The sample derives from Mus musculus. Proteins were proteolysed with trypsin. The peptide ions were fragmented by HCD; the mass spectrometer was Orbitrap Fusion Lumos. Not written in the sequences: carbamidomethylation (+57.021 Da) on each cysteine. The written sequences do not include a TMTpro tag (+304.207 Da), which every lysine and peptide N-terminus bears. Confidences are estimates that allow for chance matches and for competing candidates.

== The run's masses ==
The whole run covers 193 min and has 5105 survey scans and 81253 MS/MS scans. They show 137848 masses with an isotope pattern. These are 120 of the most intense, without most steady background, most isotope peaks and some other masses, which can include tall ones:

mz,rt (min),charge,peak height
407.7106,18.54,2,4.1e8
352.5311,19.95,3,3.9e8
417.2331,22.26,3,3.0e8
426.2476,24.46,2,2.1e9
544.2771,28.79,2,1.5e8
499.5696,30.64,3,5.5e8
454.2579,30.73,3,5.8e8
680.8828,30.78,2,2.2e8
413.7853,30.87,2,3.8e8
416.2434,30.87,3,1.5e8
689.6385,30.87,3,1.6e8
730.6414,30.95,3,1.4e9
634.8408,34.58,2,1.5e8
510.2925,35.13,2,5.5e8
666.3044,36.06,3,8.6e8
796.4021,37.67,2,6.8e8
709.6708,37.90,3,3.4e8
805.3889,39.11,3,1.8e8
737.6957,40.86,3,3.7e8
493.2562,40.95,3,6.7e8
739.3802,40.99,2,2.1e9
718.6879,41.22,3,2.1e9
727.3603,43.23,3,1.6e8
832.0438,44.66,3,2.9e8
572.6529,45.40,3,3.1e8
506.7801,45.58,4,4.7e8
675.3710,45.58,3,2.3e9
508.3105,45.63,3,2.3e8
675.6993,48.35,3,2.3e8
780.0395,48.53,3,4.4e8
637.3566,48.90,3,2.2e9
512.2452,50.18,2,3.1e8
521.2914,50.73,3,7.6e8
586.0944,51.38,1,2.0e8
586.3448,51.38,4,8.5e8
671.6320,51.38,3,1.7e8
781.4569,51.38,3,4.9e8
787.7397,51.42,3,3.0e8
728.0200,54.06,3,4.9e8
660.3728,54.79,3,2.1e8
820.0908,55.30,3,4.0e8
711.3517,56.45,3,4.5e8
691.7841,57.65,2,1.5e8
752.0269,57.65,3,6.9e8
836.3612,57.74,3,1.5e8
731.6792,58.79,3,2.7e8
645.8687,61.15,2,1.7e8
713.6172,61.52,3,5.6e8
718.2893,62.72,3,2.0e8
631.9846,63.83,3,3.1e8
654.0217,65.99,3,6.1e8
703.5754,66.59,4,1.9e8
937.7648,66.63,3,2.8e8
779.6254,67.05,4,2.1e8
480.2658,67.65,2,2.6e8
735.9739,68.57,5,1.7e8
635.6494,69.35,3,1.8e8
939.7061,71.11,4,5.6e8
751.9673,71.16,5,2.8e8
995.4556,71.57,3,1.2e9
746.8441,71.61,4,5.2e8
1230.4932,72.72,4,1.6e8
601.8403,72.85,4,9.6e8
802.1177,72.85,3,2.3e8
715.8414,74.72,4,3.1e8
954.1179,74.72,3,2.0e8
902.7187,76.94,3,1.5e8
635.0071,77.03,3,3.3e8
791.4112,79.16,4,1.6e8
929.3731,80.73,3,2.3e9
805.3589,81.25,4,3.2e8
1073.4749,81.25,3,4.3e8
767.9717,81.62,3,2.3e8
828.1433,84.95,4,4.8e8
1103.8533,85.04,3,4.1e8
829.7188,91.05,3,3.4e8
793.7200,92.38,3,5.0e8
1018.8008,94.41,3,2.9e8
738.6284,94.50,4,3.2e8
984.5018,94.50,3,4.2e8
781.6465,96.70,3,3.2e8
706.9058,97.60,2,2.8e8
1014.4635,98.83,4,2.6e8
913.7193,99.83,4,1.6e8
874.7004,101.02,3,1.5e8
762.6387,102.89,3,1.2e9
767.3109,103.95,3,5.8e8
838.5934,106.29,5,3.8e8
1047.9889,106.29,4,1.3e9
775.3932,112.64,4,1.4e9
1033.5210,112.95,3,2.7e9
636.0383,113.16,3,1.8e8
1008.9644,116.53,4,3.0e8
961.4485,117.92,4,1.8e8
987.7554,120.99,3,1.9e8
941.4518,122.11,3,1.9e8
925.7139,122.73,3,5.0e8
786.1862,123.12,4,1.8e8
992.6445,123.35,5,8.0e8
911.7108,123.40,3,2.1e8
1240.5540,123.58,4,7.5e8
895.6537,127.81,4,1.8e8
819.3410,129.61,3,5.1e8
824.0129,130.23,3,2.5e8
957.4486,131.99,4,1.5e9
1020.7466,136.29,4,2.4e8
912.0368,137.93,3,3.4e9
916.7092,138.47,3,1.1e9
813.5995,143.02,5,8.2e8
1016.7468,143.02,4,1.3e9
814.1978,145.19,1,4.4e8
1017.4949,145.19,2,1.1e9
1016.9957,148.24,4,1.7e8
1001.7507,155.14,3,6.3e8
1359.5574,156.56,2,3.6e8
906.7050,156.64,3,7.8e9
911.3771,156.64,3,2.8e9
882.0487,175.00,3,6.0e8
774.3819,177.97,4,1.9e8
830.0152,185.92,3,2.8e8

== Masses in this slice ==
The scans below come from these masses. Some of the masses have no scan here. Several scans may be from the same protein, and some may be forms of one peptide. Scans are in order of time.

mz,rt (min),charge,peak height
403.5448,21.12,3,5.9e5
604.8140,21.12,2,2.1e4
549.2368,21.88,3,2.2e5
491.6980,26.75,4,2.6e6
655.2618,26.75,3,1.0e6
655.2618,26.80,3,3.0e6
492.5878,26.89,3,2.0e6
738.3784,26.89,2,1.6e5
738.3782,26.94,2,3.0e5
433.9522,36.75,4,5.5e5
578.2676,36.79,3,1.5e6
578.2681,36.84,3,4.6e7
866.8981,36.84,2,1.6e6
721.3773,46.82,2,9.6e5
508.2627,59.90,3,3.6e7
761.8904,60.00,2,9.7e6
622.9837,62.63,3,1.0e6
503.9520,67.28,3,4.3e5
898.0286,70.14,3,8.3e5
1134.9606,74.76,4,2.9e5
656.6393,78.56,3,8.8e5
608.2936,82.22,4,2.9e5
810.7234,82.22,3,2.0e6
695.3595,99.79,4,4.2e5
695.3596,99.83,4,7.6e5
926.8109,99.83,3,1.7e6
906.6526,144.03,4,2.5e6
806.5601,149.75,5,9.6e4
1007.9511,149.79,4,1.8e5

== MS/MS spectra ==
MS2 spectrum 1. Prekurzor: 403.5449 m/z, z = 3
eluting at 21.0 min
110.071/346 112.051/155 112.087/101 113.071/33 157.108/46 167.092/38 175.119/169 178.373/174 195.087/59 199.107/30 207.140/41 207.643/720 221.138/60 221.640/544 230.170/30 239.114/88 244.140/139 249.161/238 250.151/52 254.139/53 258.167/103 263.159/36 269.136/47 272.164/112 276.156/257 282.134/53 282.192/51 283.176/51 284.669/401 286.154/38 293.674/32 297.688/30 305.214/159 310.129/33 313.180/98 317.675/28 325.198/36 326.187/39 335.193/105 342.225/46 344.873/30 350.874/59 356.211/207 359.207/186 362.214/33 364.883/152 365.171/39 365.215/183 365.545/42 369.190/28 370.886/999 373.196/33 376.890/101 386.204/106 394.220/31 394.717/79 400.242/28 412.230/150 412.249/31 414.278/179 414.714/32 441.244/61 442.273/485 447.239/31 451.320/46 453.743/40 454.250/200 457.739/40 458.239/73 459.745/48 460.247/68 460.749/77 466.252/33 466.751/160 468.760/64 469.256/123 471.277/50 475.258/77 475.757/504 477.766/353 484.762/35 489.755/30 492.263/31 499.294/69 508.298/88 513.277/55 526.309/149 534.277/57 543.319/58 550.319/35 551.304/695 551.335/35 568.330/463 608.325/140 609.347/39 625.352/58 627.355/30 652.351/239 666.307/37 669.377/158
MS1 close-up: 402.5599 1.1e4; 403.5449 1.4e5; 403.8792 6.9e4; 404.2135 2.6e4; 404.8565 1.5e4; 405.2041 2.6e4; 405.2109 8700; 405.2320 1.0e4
Sequences that fit: {"HTPARS(ph)R": "99%"}
Fragment annotation:
| m/z | ion |
|---|---|
| 110.071 | immonium H |
| 112.087 | immonium R-NH3 |
| 157.108 | y1-H2O |
| 175.119 | y1 |
| 221.640 | b1++ |
| 244.140 | y2-H3PO4 |
| 263.159 | b2-H2O++ |
| 272.164 | b2++ |
| 284.669 | y5-H3PO4++ |
| 305.214 | intact tag |
| 325.198 | internal PAR |
| 335.193 | y6-H3PO4++ |
| 356.211 | b4++ |
| 370.886 | prec-H3PO4+++ |
| 400.242 | y3-H3PO4 |
| 414.278 | a1 |
| 442.273 | b1 |
| 471.277 | y4-H3PO4 |
| 543.319 | b2 |
| 568.330 | y5-H3PO4 |
| 666.307 | y5 |
| 669.377 | y6-H3PO4 |

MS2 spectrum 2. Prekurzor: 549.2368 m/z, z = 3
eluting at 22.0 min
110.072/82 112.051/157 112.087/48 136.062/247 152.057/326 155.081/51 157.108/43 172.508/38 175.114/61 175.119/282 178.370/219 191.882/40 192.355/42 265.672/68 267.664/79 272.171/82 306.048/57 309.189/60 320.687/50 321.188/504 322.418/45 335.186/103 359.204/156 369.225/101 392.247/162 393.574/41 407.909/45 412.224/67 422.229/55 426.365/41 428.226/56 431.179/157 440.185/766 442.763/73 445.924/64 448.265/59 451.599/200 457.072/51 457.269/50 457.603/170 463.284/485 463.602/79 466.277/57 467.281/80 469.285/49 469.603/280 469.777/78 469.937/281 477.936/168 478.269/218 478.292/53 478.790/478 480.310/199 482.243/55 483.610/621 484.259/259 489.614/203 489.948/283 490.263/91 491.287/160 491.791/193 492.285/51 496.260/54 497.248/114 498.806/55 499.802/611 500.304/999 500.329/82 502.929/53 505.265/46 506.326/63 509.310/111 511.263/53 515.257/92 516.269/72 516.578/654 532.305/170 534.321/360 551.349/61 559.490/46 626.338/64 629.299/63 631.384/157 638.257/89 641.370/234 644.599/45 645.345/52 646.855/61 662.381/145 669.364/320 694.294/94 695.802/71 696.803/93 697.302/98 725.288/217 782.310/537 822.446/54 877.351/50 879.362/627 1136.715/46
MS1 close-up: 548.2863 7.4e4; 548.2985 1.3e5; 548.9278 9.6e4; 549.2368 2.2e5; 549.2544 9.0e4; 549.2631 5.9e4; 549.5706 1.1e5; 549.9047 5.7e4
Sequences that fit: {"SAS(ph)HPGSCSSER": "99%"}
Fragment annotation:
| m/z | ion |
|---|---|
| 110.072 | immonium H |
| 112.087 | immonium R-NH3 |
| 157.108 | y1-H2O |
| 175.119 | y1 |
| 335.186 | b4-H3PO4++ |
| 392.247 | b1 |
| 412.224 | b6-H3PO4++ |
| 431.179 | y8-H2O++ |
| 440.185 | y8++ |
| 463.284 | b2 |
| 516.578 | prec-H3PO4+++ |
| 532.305 | b3-H3PO4 |
| 638.257 | y5 |
| 669.364 | b4-H3PO4 |
| 725.288 | y6 |
| 782.310 | y7 |
| 879.362 | y8 |

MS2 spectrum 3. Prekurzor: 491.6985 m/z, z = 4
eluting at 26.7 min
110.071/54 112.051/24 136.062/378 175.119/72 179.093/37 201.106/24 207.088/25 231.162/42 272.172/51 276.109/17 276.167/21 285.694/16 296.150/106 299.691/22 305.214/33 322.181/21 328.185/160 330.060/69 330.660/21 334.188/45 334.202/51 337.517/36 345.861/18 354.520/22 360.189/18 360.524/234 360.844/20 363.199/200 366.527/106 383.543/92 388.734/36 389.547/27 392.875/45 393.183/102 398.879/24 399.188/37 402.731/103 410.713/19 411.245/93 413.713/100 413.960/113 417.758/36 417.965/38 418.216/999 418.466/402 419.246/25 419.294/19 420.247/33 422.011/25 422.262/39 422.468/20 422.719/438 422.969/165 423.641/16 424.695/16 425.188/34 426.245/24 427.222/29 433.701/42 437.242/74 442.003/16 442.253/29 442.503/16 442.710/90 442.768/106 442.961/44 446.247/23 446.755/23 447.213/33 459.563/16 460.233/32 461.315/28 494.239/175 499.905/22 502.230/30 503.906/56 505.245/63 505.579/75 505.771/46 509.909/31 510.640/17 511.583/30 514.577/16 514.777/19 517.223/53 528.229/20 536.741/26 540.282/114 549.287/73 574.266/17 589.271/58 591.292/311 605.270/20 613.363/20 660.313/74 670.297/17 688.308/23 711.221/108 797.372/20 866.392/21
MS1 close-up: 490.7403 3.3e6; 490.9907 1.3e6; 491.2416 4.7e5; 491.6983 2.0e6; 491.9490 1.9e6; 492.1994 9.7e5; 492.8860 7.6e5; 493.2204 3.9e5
Sequences that fit: {"RHS(ph)HS(ph)HS(ph)PMSTR": "98%"}
Fragment annotation:
| m/z | ion |
|---|---|
| 110.071 | immonium H |
| 175.119 | y1 |
| 231.162 | b1++ |
| 276.167 | y2 |
| 296.150 | y5++ |
| 299.691 | b2++ |
| 305.214 | intact tag |
| 330.660 | y6-H3PO4++ |
| 334.202 | b3-H3PO4++ |
| 363.199 | y3 |
| 399.188 | y7-H3PO4++ |
| 402.731 | b4-H3PO4++ |
| 442.710 | b4-H2O++ |
| 461.315 | b1 |
| 494.239 | y4 |
| 574.266 | y5-NH3 |
| 591.292 | y5 |
| 660.313 | y6-H3PO4 |
| 797.372 | y7-H3PO4 |

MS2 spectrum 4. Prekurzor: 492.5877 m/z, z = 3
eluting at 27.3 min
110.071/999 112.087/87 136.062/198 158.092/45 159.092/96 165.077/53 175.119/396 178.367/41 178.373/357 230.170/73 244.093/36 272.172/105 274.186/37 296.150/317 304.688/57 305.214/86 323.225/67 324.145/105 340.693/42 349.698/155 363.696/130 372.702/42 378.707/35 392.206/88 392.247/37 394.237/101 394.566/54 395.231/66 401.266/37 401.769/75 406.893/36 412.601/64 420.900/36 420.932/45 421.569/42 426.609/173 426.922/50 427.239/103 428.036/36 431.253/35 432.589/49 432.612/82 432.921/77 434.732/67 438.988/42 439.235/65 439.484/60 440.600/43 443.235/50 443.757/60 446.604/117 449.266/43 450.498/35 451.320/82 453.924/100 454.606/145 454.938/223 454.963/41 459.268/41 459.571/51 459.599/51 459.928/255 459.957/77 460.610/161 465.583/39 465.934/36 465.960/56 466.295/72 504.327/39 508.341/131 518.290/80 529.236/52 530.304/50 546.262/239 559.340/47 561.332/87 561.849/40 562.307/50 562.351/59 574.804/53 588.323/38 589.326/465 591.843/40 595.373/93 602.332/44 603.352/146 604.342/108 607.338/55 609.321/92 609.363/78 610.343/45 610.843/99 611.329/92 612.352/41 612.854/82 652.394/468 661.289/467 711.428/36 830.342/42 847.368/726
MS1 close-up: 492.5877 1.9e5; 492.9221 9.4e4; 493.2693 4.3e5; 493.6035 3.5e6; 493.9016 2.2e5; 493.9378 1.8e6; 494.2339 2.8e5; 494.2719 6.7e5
Sequences that fit: {"SGS(ph)AHGSGK": "98%"}
Fragment annotation:
| m/z | ion |
|---|---|
| 110.071 | immonium H |
| 305.214 | intact tag |
| 363.696 | b5-H3PO4++ |
| 392.206 | b6-H3PO4++ |
| 392.247 | b1 |
| 395.231 | y5++ |
| 431.253 | b2-H2O |
| 449.266 | b2 |
| 451.320 | y1 |
| 459.928 | prec-H3PO4+++ |
| 508.341 | y2 |
| 518.290 | b3-H3PO4 |
| 589.326 | b4-H3PO4 |
| 595.373 | y3 |
| 652.394 | y4 |

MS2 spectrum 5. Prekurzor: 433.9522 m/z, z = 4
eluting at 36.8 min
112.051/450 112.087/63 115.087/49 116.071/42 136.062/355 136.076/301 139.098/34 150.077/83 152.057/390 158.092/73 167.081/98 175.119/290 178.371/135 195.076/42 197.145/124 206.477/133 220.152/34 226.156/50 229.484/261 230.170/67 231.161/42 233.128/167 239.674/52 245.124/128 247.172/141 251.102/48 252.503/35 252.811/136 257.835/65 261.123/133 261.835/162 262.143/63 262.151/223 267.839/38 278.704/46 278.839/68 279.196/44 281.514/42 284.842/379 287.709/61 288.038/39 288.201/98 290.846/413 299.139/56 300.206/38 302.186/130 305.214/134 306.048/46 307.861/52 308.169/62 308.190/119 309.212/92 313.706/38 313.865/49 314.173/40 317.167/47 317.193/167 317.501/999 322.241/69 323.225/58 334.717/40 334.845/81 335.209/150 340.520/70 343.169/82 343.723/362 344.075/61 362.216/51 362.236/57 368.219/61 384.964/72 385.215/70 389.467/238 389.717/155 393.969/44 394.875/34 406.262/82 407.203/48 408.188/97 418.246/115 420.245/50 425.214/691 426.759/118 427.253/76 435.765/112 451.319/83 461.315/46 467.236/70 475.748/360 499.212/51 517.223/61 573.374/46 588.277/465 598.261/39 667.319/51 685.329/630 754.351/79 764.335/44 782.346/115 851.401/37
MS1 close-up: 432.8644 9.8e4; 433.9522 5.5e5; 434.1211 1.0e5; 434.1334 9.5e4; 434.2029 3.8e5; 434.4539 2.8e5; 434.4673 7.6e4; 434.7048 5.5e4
Sequences that fit: {"RRS(ph)PS(ph)PYYSR": "99%"}
Fragment annotation:
| m/z | ion |
|---|---|
| 112.087 | immonium R-NH3 |
| 136.076 | immonium Y |
| 158.092 | y1-NH3 |
| 175.119 | y1 |
| 206.477 | b2+++ |
| 231.161 | b1++ |
| 245.124 | y2-NH3 |
| 262.143 | b3+++ |
| 262.151 | y2 |
| 300.206 | b2-H2O++ |
| 305.214 | intact tag |
| 309.212 | b2++ |
| 343.169 | y5++ |
| 343.723 | b3-H3PO4++ |
| 407.203 | y3-H2O |
| 408.188 | y3-NH3 |
| 425.214 | y3 |
| 461.315 | b1 |
| 475.748 | b5-H3PO4++ |
| 588.277 | y4 |
| 667.319 | y5-H2O |
| 685.329 | y5 |
| 754.351 | y6-H3PO4 |
| 851.401 | y7-H3PO4 |

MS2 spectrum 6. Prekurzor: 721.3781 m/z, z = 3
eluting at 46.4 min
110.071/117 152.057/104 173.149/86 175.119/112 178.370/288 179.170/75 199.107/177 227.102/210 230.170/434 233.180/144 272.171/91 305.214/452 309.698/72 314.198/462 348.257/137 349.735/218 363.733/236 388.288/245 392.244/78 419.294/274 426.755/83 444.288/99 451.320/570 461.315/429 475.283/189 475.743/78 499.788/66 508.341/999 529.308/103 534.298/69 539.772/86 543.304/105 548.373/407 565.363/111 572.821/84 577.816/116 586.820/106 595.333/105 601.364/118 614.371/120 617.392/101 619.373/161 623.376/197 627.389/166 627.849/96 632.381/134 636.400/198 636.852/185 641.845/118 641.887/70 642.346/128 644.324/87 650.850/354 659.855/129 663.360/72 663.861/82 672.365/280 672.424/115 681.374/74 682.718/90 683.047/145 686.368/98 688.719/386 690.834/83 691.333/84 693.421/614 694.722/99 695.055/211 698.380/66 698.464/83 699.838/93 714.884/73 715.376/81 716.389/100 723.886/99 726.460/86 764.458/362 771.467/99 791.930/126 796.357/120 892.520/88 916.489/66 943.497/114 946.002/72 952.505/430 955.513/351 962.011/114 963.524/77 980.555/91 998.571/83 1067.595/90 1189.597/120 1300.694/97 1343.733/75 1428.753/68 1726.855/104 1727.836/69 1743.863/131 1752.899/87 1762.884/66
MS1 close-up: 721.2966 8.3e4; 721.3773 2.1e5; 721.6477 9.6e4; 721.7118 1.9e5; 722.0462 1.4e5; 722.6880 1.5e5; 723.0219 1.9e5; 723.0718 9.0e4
Sequences that fit: {"RPS(ph)VGSQSSQAGQGK": "99%"}
Fragment annotation:
| m/z | ion |
|---|---|
| 305.214 | intact tag |
| 314.198 | b3-H3PO4++ |
| 363.733 | b4-H3PO4++ |
| 392.244 | b5-H3PO4++ |
| 451.320 | y1 |
| 461.315 | b1 |
| 475.743 | b6-H2O++ |
| 499.788 | b7-H3PO4++ |
| 508.341 | y2 |
| 539.772 | b7-H2O++ |
| 543.304 | b8-H3PO4++ |
| 586.820 | b9-H3PO4++ |
| 619.373 | y3-NH3 |
| 627.389 | b3-H3PO4 |
| 636.400 | y3 |
| 650.850 | b10-H3PO4++ |
| 686.368 | b11-H3PO4++ |
| 688.719 | prec-H3PO4+++ |
| 690.834 | b10-H2O++ |
| 691.333 | b10-H2O++ 13C |
| 693.421 | y4 |
| 699.838 | b10++ |
| 714.884 | b12-H3PO4++ |
| 715.376 | prec-H2O+++ |
| 726.460 | b4-H3PO4 |
| 764.458 | y5 |
| 892.520 | y6 |
| 998.571 | b7-H3PO4 |
| 1300.694 | b10-H3PO4 |
| 1428.753 | b12-H3PO4 |

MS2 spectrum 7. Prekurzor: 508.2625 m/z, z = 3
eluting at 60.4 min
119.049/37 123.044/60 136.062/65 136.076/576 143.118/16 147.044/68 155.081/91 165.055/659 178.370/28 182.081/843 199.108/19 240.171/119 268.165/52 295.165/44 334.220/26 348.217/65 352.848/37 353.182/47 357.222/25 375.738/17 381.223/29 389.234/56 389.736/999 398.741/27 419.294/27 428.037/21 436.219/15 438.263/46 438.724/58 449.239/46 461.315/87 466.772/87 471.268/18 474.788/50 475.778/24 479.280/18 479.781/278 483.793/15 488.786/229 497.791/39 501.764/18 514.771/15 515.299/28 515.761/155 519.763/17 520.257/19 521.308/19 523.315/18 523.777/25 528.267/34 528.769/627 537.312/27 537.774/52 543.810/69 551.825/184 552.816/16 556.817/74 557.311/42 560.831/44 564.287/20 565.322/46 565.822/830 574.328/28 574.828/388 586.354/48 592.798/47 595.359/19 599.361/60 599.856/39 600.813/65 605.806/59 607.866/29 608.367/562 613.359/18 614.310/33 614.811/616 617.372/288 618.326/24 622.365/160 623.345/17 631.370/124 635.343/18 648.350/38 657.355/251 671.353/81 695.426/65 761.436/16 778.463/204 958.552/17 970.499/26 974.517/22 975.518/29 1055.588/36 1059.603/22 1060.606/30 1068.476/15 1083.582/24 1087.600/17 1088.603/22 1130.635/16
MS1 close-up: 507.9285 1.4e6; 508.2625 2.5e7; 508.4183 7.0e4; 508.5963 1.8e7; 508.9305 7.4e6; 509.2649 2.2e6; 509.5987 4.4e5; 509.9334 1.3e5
Sequences that fit: {"RPHT(ph)PTPGIY": "99%"}
Fragment annotation:
| m/z | ion |
|---|---|
| 136.076 | immonium Y |
| 155.081 | internal PG |
| 182.081 | y1 |
| 199.108 | internal PT |
| 268.165 | internal PGI |
| 295.165 | y2 |
| 348.217 | b3++ |
| 353.182 | internal PTPG |
| 389.736 | b4-H3PO4++ |
| 438.263 | b5-H3PO4++ |
| 438.724 | b4++ |
| 449.239 | y4 |
| 461.315 | b1 |
| 488.786 | b6-H3PO4++ |
| 528.769 | b6-H2O++ |
| 537.312 | b7-H3PO4++ |
| 537.774 | b6++ |
| 565.822 | b8-H3PO4++ |
| 605.806 | b8-H2O++ |
| 614.811 | b8++ |
| 622.365 | b9-H3PO4++ |
| 671.353 | b9++ |
| 695.426 | b3 |
| 778.463 | b4-H3PO4 |
| 1130.635 | b8-H3PO4 |

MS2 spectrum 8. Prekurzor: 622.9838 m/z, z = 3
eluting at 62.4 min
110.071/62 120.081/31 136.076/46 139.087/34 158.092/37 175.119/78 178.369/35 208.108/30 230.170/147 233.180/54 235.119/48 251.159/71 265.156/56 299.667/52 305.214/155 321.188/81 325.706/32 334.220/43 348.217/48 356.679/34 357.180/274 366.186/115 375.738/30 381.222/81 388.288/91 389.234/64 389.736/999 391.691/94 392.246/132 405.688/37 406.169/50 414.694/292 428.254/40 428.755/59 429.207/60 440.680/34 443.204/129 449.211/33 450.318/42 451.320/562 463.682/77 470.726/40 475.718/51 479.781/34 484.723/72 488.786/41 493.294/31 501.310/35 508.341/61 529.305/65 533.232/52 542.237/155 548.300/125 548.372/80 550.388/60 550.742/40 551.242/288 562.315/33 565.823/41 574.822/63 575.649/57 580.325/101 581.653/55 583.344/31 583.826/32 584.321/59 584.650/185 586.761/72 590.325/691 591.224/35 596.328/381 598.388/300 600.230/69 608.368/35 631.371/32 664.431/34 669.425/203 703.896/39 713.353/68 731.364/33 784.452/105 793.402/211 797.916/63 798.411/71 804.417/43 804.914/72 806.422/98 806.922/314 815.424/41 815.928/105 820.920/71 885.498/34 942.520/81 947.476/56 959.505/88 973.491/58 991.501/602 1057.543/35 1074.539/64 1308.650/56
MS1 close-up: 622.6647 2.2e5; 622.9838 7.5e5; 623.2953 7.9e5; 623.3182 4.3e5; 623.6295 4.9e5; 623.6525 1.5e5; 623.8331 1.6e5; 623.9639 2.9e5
Sequences that fit: {"RPHT(ph)PTPGIYMGR": "99%"}
Fragment annotation:
| m/z | ion |
|---|---|
| 110.071 | immonium H |
| 136.076 | immonium Y |
| 158.092 | y1-NH3 |
| 175.119 | y1 |
| 305.214 | intact tag |
| 348.217 | b3++ |
| 389.736 | b4-H3PO4++ |
| 488.786 | b6-H3PO4++ |
| 565.823 | b8-H3PO4++ |
| 586.761 | y10++ |
| 590.325 | prec-H3PO4+++ |
| 703.896 | b10-H3PO4++ |
| 793.402 | y7 |
| 973.491 | b5 |
| 991.501 | y9 |
| 1074.539 | b6 |
| 1308.650 | y12-H3PO4 |

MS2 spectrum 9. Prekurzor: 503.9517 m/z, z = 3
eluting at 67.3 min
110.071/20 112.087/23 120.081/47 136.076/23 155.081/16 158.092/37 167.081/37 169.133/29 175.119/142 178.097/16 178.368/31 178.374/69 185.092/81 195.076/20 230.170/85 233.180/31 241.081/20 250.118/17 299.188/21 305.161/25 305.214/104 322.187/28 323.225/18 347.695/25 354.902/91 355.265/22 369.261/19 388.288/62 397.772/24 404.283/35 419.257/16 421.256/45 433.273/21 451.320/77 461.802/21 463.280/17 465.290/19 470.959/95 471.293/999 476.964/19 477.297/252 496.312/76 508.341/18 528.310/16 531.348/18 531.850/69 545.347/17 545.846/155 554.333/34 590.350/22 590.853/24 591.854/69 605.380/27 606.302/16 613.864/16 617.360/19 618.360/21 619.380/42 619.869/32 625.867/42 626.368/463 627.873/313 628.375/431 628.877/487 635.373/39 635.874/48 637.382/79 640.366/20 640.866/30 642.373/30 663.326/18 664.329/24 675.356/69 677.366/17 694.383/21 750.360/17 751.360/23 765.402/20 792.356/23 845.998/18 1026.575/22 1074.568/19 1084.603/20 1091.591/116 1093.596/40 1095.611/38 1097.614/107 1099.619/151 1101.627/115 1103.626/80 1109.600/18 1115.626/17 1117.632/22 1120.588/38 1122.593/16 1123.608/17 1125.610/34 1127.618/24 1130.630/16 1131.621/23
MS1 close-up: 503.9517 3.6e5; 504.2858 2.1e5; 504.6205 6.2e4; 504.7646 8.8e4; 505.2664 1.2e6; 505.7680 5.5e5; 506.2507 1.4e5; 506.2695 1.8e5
Sequences that fit: {"KGAGS(ph)VFR": "85%"}
Fragment annotation:
| m/z | ion |
|---|---|
| 112.087 | immonium R-NH3 |
| 120.081 | immonium F |
| 158.092 | y1-NH3 |
| 175.119 | y1 |
| 305.161 | y2-NH3 |
| 305.214 | intact tag |
| 322.187 | y2 |
| 369.261 | b1++ |
| 397.772 | b2++ |
| 421.256 | y3 |
| 461.802 | b4++ |
| 471.293 | prec-H3PO4+++ |
| 496.312 | b5-H3PO4++ |
| 545.846 | b6-H3PO4++ |
| 619.380 | b7-H3PO4++ |
| 675.356 | y7-H3PO4 |

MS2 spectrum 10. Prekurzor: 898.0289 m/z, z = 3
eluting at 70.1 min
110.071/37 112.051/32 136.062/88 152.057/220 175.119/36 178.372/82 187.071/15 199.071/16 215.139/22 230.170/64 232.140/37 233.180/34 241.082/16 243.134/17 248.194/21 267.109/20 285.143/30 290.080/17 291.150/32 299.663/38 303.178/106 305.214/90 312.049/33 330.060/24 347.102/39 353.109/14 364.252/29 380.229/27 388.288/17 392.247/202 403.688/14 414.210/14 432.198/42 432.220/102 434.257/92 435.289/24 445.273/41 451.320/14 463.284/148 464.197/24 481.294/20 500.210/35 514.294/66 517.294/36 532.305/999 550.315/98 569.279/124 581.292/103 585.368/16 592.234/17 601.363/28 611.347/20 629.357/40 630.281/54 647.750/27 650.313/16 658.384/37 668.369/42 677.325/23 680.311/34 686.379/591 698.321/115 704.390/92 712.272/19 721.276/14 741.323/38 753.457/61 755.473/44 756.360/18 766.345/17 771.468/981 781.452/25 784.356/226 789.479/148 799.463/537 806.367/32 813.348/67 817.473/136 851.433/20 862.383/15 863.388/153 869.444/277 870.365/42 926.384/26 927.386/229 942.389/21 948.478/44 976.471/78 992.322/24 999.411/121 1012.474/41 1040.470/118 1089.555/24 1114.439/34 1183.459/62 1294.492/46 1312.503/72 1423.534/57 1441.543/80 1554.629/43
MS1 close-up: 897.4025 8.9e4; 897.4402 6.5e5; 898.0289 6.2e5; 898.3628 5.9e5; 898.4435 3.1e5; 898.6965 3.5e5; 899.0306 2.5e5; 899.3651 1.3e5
Sequences that fit: {"EM(ox)CEGLLEES(ph)DGEDEHEAGR": "99%"}
Fragment annotation:
| m/z | ion |
|---|---|
| 110.071 | immonium H |
| 175.119 | y1 |
| 232.140 | y2 |
| 285.143 | y5++ |
| 303.178 | y3 |
| 305.214 | intact tag |
| 347.102 | internal CEG |
| 414.210 | y4-H2O |
| 432.220 | y4 |
| 434.257 | b1 |
| 500.210 | y9++ |
| 517.294 | b2-CH4SO |
| 569.279 | y5 |
| 581.292 | b2 |
| 592.234 | y11-H3PO4++ |
| 677.325 | b3-CH4SO |
| 680.311 | y6-H2O |
| 698.321 | y6 |
| 721.276 | y13-H3PO4++ |
| 741.323 | b3 |
| 806.367 | b4-CH4SO |
| 813.348 | y7 |
| 863.388 | b5-CH4SO |
| 870.365 | b4 |
| 927.386 | b5 |
| 942.389 | y8 |
| 976.471 | b6-CH4SO |
| 999.411 | y9 |
| 1012.474 | a6 |
| 1040.470 | b6 |
| 1089.555 | b7-CH4SO |
| 1114.439 | y10 |
| 1183.459 | y11-H3PO4 |
| 1312.503 | y12-H3PO4 |
| 1441.543 | y13-H3PO4 |
| 1554.629 | y14-H3PO4 |

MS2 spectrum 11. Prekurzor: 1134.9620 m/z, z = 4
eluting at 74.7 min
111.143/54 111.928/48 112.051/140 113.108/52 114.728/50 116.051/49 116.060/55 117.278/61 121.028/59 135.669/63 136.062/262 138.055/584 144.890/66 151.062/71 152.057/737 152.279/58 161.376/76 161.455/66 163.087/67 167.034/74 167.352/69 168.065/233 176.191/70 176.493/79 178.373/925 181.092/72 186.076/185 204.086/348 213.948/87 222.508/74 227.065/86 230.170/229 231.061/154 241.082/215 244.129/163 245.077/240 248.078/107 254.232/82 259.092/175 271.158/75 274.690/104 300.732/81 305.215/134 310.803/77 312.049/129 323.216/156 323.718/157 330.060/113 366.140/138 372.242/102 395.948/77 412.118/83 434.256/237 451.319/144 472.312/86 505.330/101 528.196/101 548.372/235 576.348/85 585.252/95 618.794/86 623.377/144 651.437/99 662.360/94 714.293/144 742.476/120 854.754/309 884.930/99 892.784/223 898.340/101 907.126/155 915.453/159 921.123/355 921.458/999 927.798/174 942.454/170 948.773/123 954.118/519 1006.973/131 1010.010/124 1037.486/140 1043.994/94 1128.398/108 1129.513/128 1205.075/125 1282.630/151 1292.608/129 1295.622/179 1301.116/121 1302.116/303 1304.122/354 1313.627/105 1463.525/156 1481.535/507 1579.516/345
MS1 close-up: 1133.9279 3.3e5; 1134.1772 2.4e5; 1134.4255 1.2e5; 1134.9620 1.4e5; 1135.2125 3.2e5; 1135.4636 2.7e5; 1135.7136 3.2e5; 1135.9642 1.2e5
Sequences that fit: no reliable match

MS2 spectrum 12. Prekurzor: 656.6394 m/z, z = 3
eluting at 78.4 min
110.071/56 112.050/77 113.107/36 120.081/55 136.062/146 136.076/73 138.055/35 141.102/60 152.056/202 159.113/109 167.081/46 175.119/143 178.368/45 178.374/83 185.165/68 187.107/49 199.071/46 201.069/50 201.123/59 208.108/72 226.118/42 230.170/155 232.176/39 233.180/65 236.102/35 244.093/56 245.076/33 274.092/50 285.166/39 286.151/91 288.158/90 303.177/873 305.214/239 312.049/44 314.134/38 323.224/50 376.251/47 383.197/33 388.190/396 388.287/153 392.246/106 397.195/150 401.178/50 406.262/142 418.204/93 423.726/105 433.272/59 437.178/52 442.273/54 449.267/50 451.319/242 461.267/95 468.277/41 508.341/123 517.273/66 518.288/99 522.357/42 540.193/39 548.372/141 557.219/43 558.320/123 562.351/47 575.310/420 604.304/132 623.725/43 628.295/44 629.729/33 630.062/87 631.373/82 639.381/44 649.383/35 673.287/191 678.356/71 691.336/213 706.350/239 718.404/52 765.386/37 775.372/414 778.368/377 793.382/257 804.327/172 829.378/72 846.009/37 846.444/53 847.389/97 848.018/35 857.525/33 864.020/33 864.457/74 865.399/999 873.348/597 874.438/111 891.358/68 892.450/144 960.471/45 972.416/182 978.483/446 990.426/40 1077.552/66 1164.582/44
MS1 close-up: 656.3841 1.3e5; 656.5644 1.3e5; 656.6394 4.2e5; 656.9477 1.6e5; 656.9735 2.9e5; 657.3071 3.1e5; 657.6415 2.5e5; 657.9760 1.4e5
Sequences that fit: {"SGS(ph)GMSVISSSSVDQR": "99%"}
Fragment annotation:
| m/z | ion |
|---|---|
| 159.113 | internal SV-CO |
| 175.119 | y1 |
| 187.107 | internal SV |
| 201.123 | internal IS |
| 244.093 | internal DQ |
| 285.166 | y2-H2O |
| 286.151 | y2-NH3 |
| 303.177 | y2 |
| 305.214 | intact tag |
| 392.246 | b1 |
| 401.178 | y3-NH3 |
| 418.204 | y3 |
| 449.267 | b2 |
| 517.273 | y4 |
| 518.288 | b3-H3PO4 |
| 575.310 | b4-H3PO4 |
| 604.304 | y5 |
| 673.287 | b4 |
| 691.336 | y6 |
| 706.350 | b5-H3PO4 |
| 778.368 | y7 |
| 793.382 | b6-H3PO4 |
| 804.327 | b5 |
| 847.389 | y8-H2O |
| 865.399 | y8 |
| 873.348 | b6-H2O |
| 891.358 | b6 |
| 892.450 | b7-H3PO4 |
| 960.471 | y9-H2O |
| 972.416 | b7-H2O |
| 978.483 | y9 |
| 990.426 | b7 |
| 1077.552 | y10 |
| 1164.582 | y11 |

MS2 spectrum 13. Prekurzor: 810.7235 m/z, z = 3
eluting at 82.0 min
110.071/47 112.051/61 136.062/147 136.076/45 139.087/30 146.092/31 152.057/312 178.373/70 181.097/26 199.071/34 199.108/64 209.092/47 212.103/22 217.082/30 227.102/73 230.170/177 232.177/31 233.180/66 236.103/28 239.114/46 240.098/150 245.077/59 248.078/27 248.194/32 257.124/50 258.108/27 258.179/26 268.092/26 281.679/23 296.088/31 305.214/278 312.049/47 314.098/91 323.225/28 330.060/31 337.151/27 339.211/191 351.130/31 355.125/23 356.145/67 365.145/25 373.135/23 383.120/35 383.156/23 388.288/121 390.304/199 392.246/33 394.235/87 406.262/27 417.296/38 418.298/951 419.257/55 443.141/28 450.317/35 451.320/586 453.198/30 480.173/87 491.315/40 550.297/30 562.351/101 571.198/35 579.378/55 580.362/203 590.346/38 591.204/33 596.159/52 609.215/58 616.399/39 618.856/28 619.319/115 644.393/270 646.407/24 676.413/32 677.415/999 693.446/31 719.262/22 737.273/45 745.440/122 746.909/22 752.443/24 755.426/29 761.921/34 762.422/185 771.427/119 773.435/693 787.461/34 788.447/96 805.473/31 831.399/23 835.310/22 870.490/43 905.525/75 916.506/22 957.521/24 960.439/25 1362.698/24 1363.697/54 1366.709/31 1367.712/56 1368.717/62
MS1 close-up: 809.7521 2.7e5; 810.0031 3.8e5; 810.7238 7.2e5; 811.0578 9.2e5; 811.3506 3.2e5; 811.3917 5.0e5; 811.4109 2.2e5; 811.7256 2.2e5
Sequences that fit: {"LPEEPSS(ph)EDEQQPEK": "95%", "LPEEPS(ph)SEDEQQPEK": "5%"}
Fragment annotation, taking the likeliest candidate:
| m/z | ion |
|---|---|
| 199.108 | internal PE-CO |
| 209.092 | internal PE-H2O |
| 217.082 | internal ED-CO |
| 227.102 | internal PE |
| 240.098 | internal EQ-H2O |
| 245.077 | internal ED |
| 257.124 | internal QQ |
| 258.108 | internal EQ |
| 281.679 | y2-H2O++ |
| 305.214 | intact tag |
| 339.211 | y3++ |
| 355.125 | internal DEQ-H2O |
| 356.145 | internal PEE |
| 373.135 | internal DEQ |
| 390.304 | a1 |
| 394.235 | y4-H2O++ |
| 418.298 | b1 |
| 451.320 | y1 |
| 453.198 | internal PEEP |
| 562.351 | y2-H2O |
| 580.362 | y2 |
| 596.159 | internal PSS(ph)ED |
| 616.399 | a3 |
| 644.393 | b3 |
| 677.415 | y3 |
| 745.440 | a4 |
| 755.426 | b4-H2O |
| 773.435 | b4 |
| 787.461 | y4-H2O |
| 788.447 | y4-NH3 |
| 805.473 | y4 |
| 870.490 | b5 |
| 916.506 | y5-NH3 |
| 957.521 | b6 |

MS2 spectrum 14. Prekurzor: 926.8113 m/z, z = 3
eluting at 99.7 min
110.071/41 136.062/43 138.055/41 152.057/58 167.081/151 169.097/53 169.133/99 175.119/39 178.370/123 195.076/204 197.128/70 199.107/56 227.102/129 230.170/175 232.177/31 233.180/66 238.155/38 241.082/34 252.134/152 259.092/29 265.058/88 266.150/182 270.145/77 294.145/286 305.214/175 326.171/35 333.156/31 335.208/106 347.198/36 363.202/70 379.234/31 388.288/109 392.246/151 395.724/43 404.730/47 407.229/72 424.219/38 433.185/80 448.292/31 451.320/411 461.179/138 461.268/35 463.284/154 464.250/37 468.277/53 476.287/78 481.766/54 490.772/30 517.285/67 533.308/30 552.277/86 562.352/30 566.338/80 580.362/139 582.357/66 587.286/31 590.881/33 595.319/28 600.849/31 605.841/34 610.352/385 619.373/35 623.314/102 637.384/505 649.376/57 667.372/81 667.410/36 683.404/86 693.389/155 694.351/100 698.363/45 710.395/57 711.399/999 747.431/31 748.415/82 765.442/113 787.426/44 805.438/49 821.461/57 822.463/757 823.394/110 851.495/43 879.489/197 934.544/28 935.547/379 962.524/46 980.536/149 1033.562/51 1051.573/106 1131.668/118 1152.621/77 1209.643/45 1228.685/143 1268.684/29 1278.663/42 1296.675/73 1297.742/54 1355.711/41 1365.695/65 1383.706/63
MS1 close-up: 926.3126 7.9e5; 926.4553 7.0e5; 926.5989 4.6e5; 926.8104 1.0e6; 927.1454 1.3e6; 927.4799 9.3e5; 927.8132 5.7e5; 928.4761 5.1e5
Sequences that fit: {"SAFTPATATGSSPS(ph)PVLGQGEK": "99%"}
Fragment annotation:
| m/z | ion |
|---|---|
| 169.097 | internal PA |
| 169.133 | internal PV-CO |
| 197.128 | internal PV |
| 199.107 | internal TP |
| 252.134 | internal TPA-H2O |
| 265.058 | internal PS(ph) |
| 270.145 | internal TPA |
| 305.214 | intact tag |
| 392.246 | b1 |
| 451.320 | y1 |
| 461.179 | internal PS(ph)PV |
| 463.284 | b2 |
| 468.277 | y6++ |
| 562.352 | y2-H2O |
| 566.338 | y8++ |
| 580.362 | y2 |
| 582.357 | a3 |
| 600.849 | y9-H3PO4++ |
| 610.352 | b3 |
| 619.373 | y3-H2O |
| 637.384 | y3 |
| 649.376 | y10-H3PO4++ |
| 683.404 | a4 |
| 693.389 | b4-H2O |
| 698.363 | y10++ |
| 711.399 | b4 |
| 747.431 | y4-H2O |
| 748.415 | y4-NH3 |
| 765.442 | y4 |
| 805.438 | y5-NH3 |
| 822.463 | y5 |
| 851.495 | a6 |
| 879.489 | b6 |
| 935.547 | y6 |
| 962.524 | b7-H2O |
| 980.536 | b7 |
| 1033.562 | b8-H2O |
| 1051.573 | b8 |
| 1131.668 | y8 |
| 1152.621 | b9 |
| 1209.643 | b10 |
| 1268.684 | a11 |
| 1278.663 | b11-H2O |
| 1296.675 | b11 |
| 1297.742 | y10-H3PO4 |
| 1355.711 | a12 |
| 1365.695 | b12-H2O |
| 1383.706 | b12 |

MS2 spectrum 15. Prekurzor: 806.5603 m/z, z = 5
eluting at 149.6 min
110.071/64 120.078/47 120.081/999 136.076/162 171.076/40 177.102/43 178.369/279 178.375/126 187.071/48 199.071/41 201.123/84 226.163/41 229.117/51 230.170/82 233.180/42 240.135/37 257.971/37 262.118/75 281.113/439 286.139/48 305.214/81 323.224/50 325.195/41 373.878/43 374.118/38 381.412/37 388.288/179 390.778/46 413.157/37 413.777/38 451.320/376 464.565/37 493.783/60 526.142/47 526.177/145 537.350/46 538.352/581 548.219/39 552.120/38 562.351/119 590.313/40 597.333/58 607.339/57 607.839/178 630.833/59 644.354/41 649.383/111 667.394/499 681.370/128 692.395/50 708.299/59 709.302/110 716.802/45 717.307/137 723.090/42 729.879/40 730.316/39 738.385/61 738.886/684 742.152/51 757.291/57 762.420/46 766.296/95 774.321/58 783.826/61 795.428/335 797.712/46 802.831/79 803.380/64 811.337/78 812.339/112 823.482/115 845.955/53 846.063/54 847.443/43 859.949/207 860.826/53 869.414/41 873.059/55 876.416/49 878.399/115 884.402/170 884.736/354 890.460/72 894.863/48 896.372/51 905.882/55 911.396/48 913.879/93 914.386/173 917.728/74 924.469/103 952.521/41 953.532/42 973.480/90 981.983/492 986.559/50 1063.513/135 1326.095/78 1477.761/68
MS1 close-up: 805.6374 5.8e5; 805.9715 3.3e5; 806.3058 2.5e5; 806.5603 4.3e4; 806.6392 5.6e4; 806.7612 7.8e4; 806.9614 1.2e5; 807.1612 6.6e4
Sequences that fit: {"IREPGEVEFDIEEDYT(ph)T(ph)DEDMVEGVESK": "85%", "IREPGEVEFDIEEDY(ph)TT(ph)DEDMVEGVESK": "10%", "IREPGEVEFDIEEDY(ph)T(ph)TDEDMVEGVESK": "5%"}
Fragment annotation, taking the likeliest candidate:
| m/z | ion |
|---|---|
| 120.081 | immonium F |
| 136.076 | immonium Y |
| 187.071 | internal GE |
| 201.123 | internal EV-CO |
| 226.163 | y1++ |
| 229.117 | internal EV |
| 286.139 | internal GEV |
| 305.214 | intact tag |
| 325.195 | y3-H2O++ |
| 374.118 | internal EED |
| 451.320 | y1 |
| 493.783 | b6++ |
| 538.352 | y2 |
| 607.839 | b8++ |
| 649.383 | y3-H2O |
| 667.394 | y3 |
| 681.370 | b9++ |
| 729.879 | b10-H2O++ |
| 738.886 | b10++ |
| 795.428 | b11++ |
| 823.482 | y5 |
| 859.949 | b12++ |
| 924.469 | b13++ |
| 952.521 | y6 |
| 953.532 | y6 13C |
| 981.983 | b14++ |
| 986.559 | b6 |
| 1063.513 | b15++ |

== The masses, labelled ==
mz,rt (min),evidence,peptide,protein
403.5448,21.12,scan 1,HTPARS(ph)R,Tra2b
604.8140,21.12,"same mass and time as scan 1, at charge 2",HTPARS(ph)R,Tra2b
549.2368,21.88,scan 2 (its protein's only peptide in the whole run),SAS(ph)HPGSCSSER,Plekha3 (rests on one peptide)
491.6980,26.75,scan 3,RHS(ph)HS(ph)HS(ph)PMSTR,Tra2b
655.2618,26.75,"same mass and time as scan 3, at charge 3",RHS(ph)HS(ph)HS(ph)PMSTR,Tra2b
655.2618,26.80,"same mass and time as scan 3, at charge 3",RHS(ph)HS(ph)HS(ph)PMSTR,Tra2b
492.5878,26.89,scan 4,SGS(ph)AHGSGK,Tra2b
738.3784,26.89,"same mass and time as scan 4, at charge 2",SGS(ph)AHGSGK,Tra2b
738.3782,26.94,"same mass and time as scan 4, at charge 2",SGS(ph)AHGSGK,Tra2b
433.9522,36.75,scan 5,RRS(ph)PS(ph)PYYSR,Tra2b (or a close relative)
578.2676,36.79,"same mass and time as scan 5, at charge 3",RRS(ph)PS(ph)PYYSR,Tra2b (or a close relative)
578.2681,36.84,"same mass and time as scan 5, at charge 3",RRS(ph)PS(ph)PYYSR,Tra2b (or a close relative)
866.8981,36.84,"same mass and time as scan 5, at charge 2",RRS(ph)PS(ph)PYYSR,Tra2b (or a close relative)
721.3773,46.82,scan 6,RPS(ph)VGSQSSQAGQGK,Phf8
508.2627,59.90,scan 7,RPHT(ph)PTPGIY,Tra2b
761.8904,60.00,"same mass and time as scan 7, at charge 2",RPHT(ph)PTPGIY,Tra2b
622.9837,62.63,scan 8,RPHT(ph)PTPGIYMGR,Tra2b
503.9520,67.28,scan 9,KGAGS(ph)VFR,Rpl8
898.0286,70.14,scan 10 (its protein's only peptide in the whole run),EM(ox)CEGLLEES(ph)DGEDEHEAGR,Nop53 (rests on one peptide)
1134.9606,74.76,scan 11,not assigned,-
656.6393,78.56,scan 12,SGS(ph)GMSVISSSSVDQR,Itsn1
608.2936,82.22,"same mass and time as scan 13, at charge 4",LPEEPSS(ph)EDEQQPEK (site uncertain),Itsn1
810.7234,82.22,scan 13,LPEEPSS(ph)EDEQQPEK (site uncertain),Itsn1
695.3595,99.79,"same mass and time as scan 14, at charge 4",SAFTPATATGSSPS(ph)PVLGQGEK,Itsn1
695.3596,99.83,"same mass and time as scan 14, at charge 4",SAFTPATATGSSPS(ph)PVLGQGEK,Itsn1
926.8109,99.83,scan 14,SAFTPATATGSSPS(ph)PVLGQGEK,Itsn1
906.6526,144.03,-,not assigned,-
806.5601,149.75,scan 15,IREPGEVEFDIEEDYT(ph)T(ph)DEDMVEGVESK (site uncertain),Phf8
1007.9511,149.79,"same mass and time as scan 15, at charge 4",IREPGEVEFDIEEDYT(ph)T(ph)DEDMVEGVESK (site uncertain),Phf8

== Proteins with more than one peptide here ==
- Scans 1, 3, 4, 5, 7 and 8: 6 peptides of Transformer-2 protein homolog beta (Tra2b, P62996). These scans cover residues 20-28, 32-38, 93-104, 198-210 and 262-271 of its 288 residues. 1 of the peptides could also come from a close relative.
- Scans 6 and 15: 2 peptides of Histone lysine demethylase PHF8 (Phf8, Q80TJ7). These scans cover residues 654-681 and 982-996 of its 1023 residues.
- Scans 12, 13 and 14: 3 peptides of Intersectin-1 (Itsn1, Q9Z0R4). These scans cover residues 313-343 and 884-905 of its 1714 residues.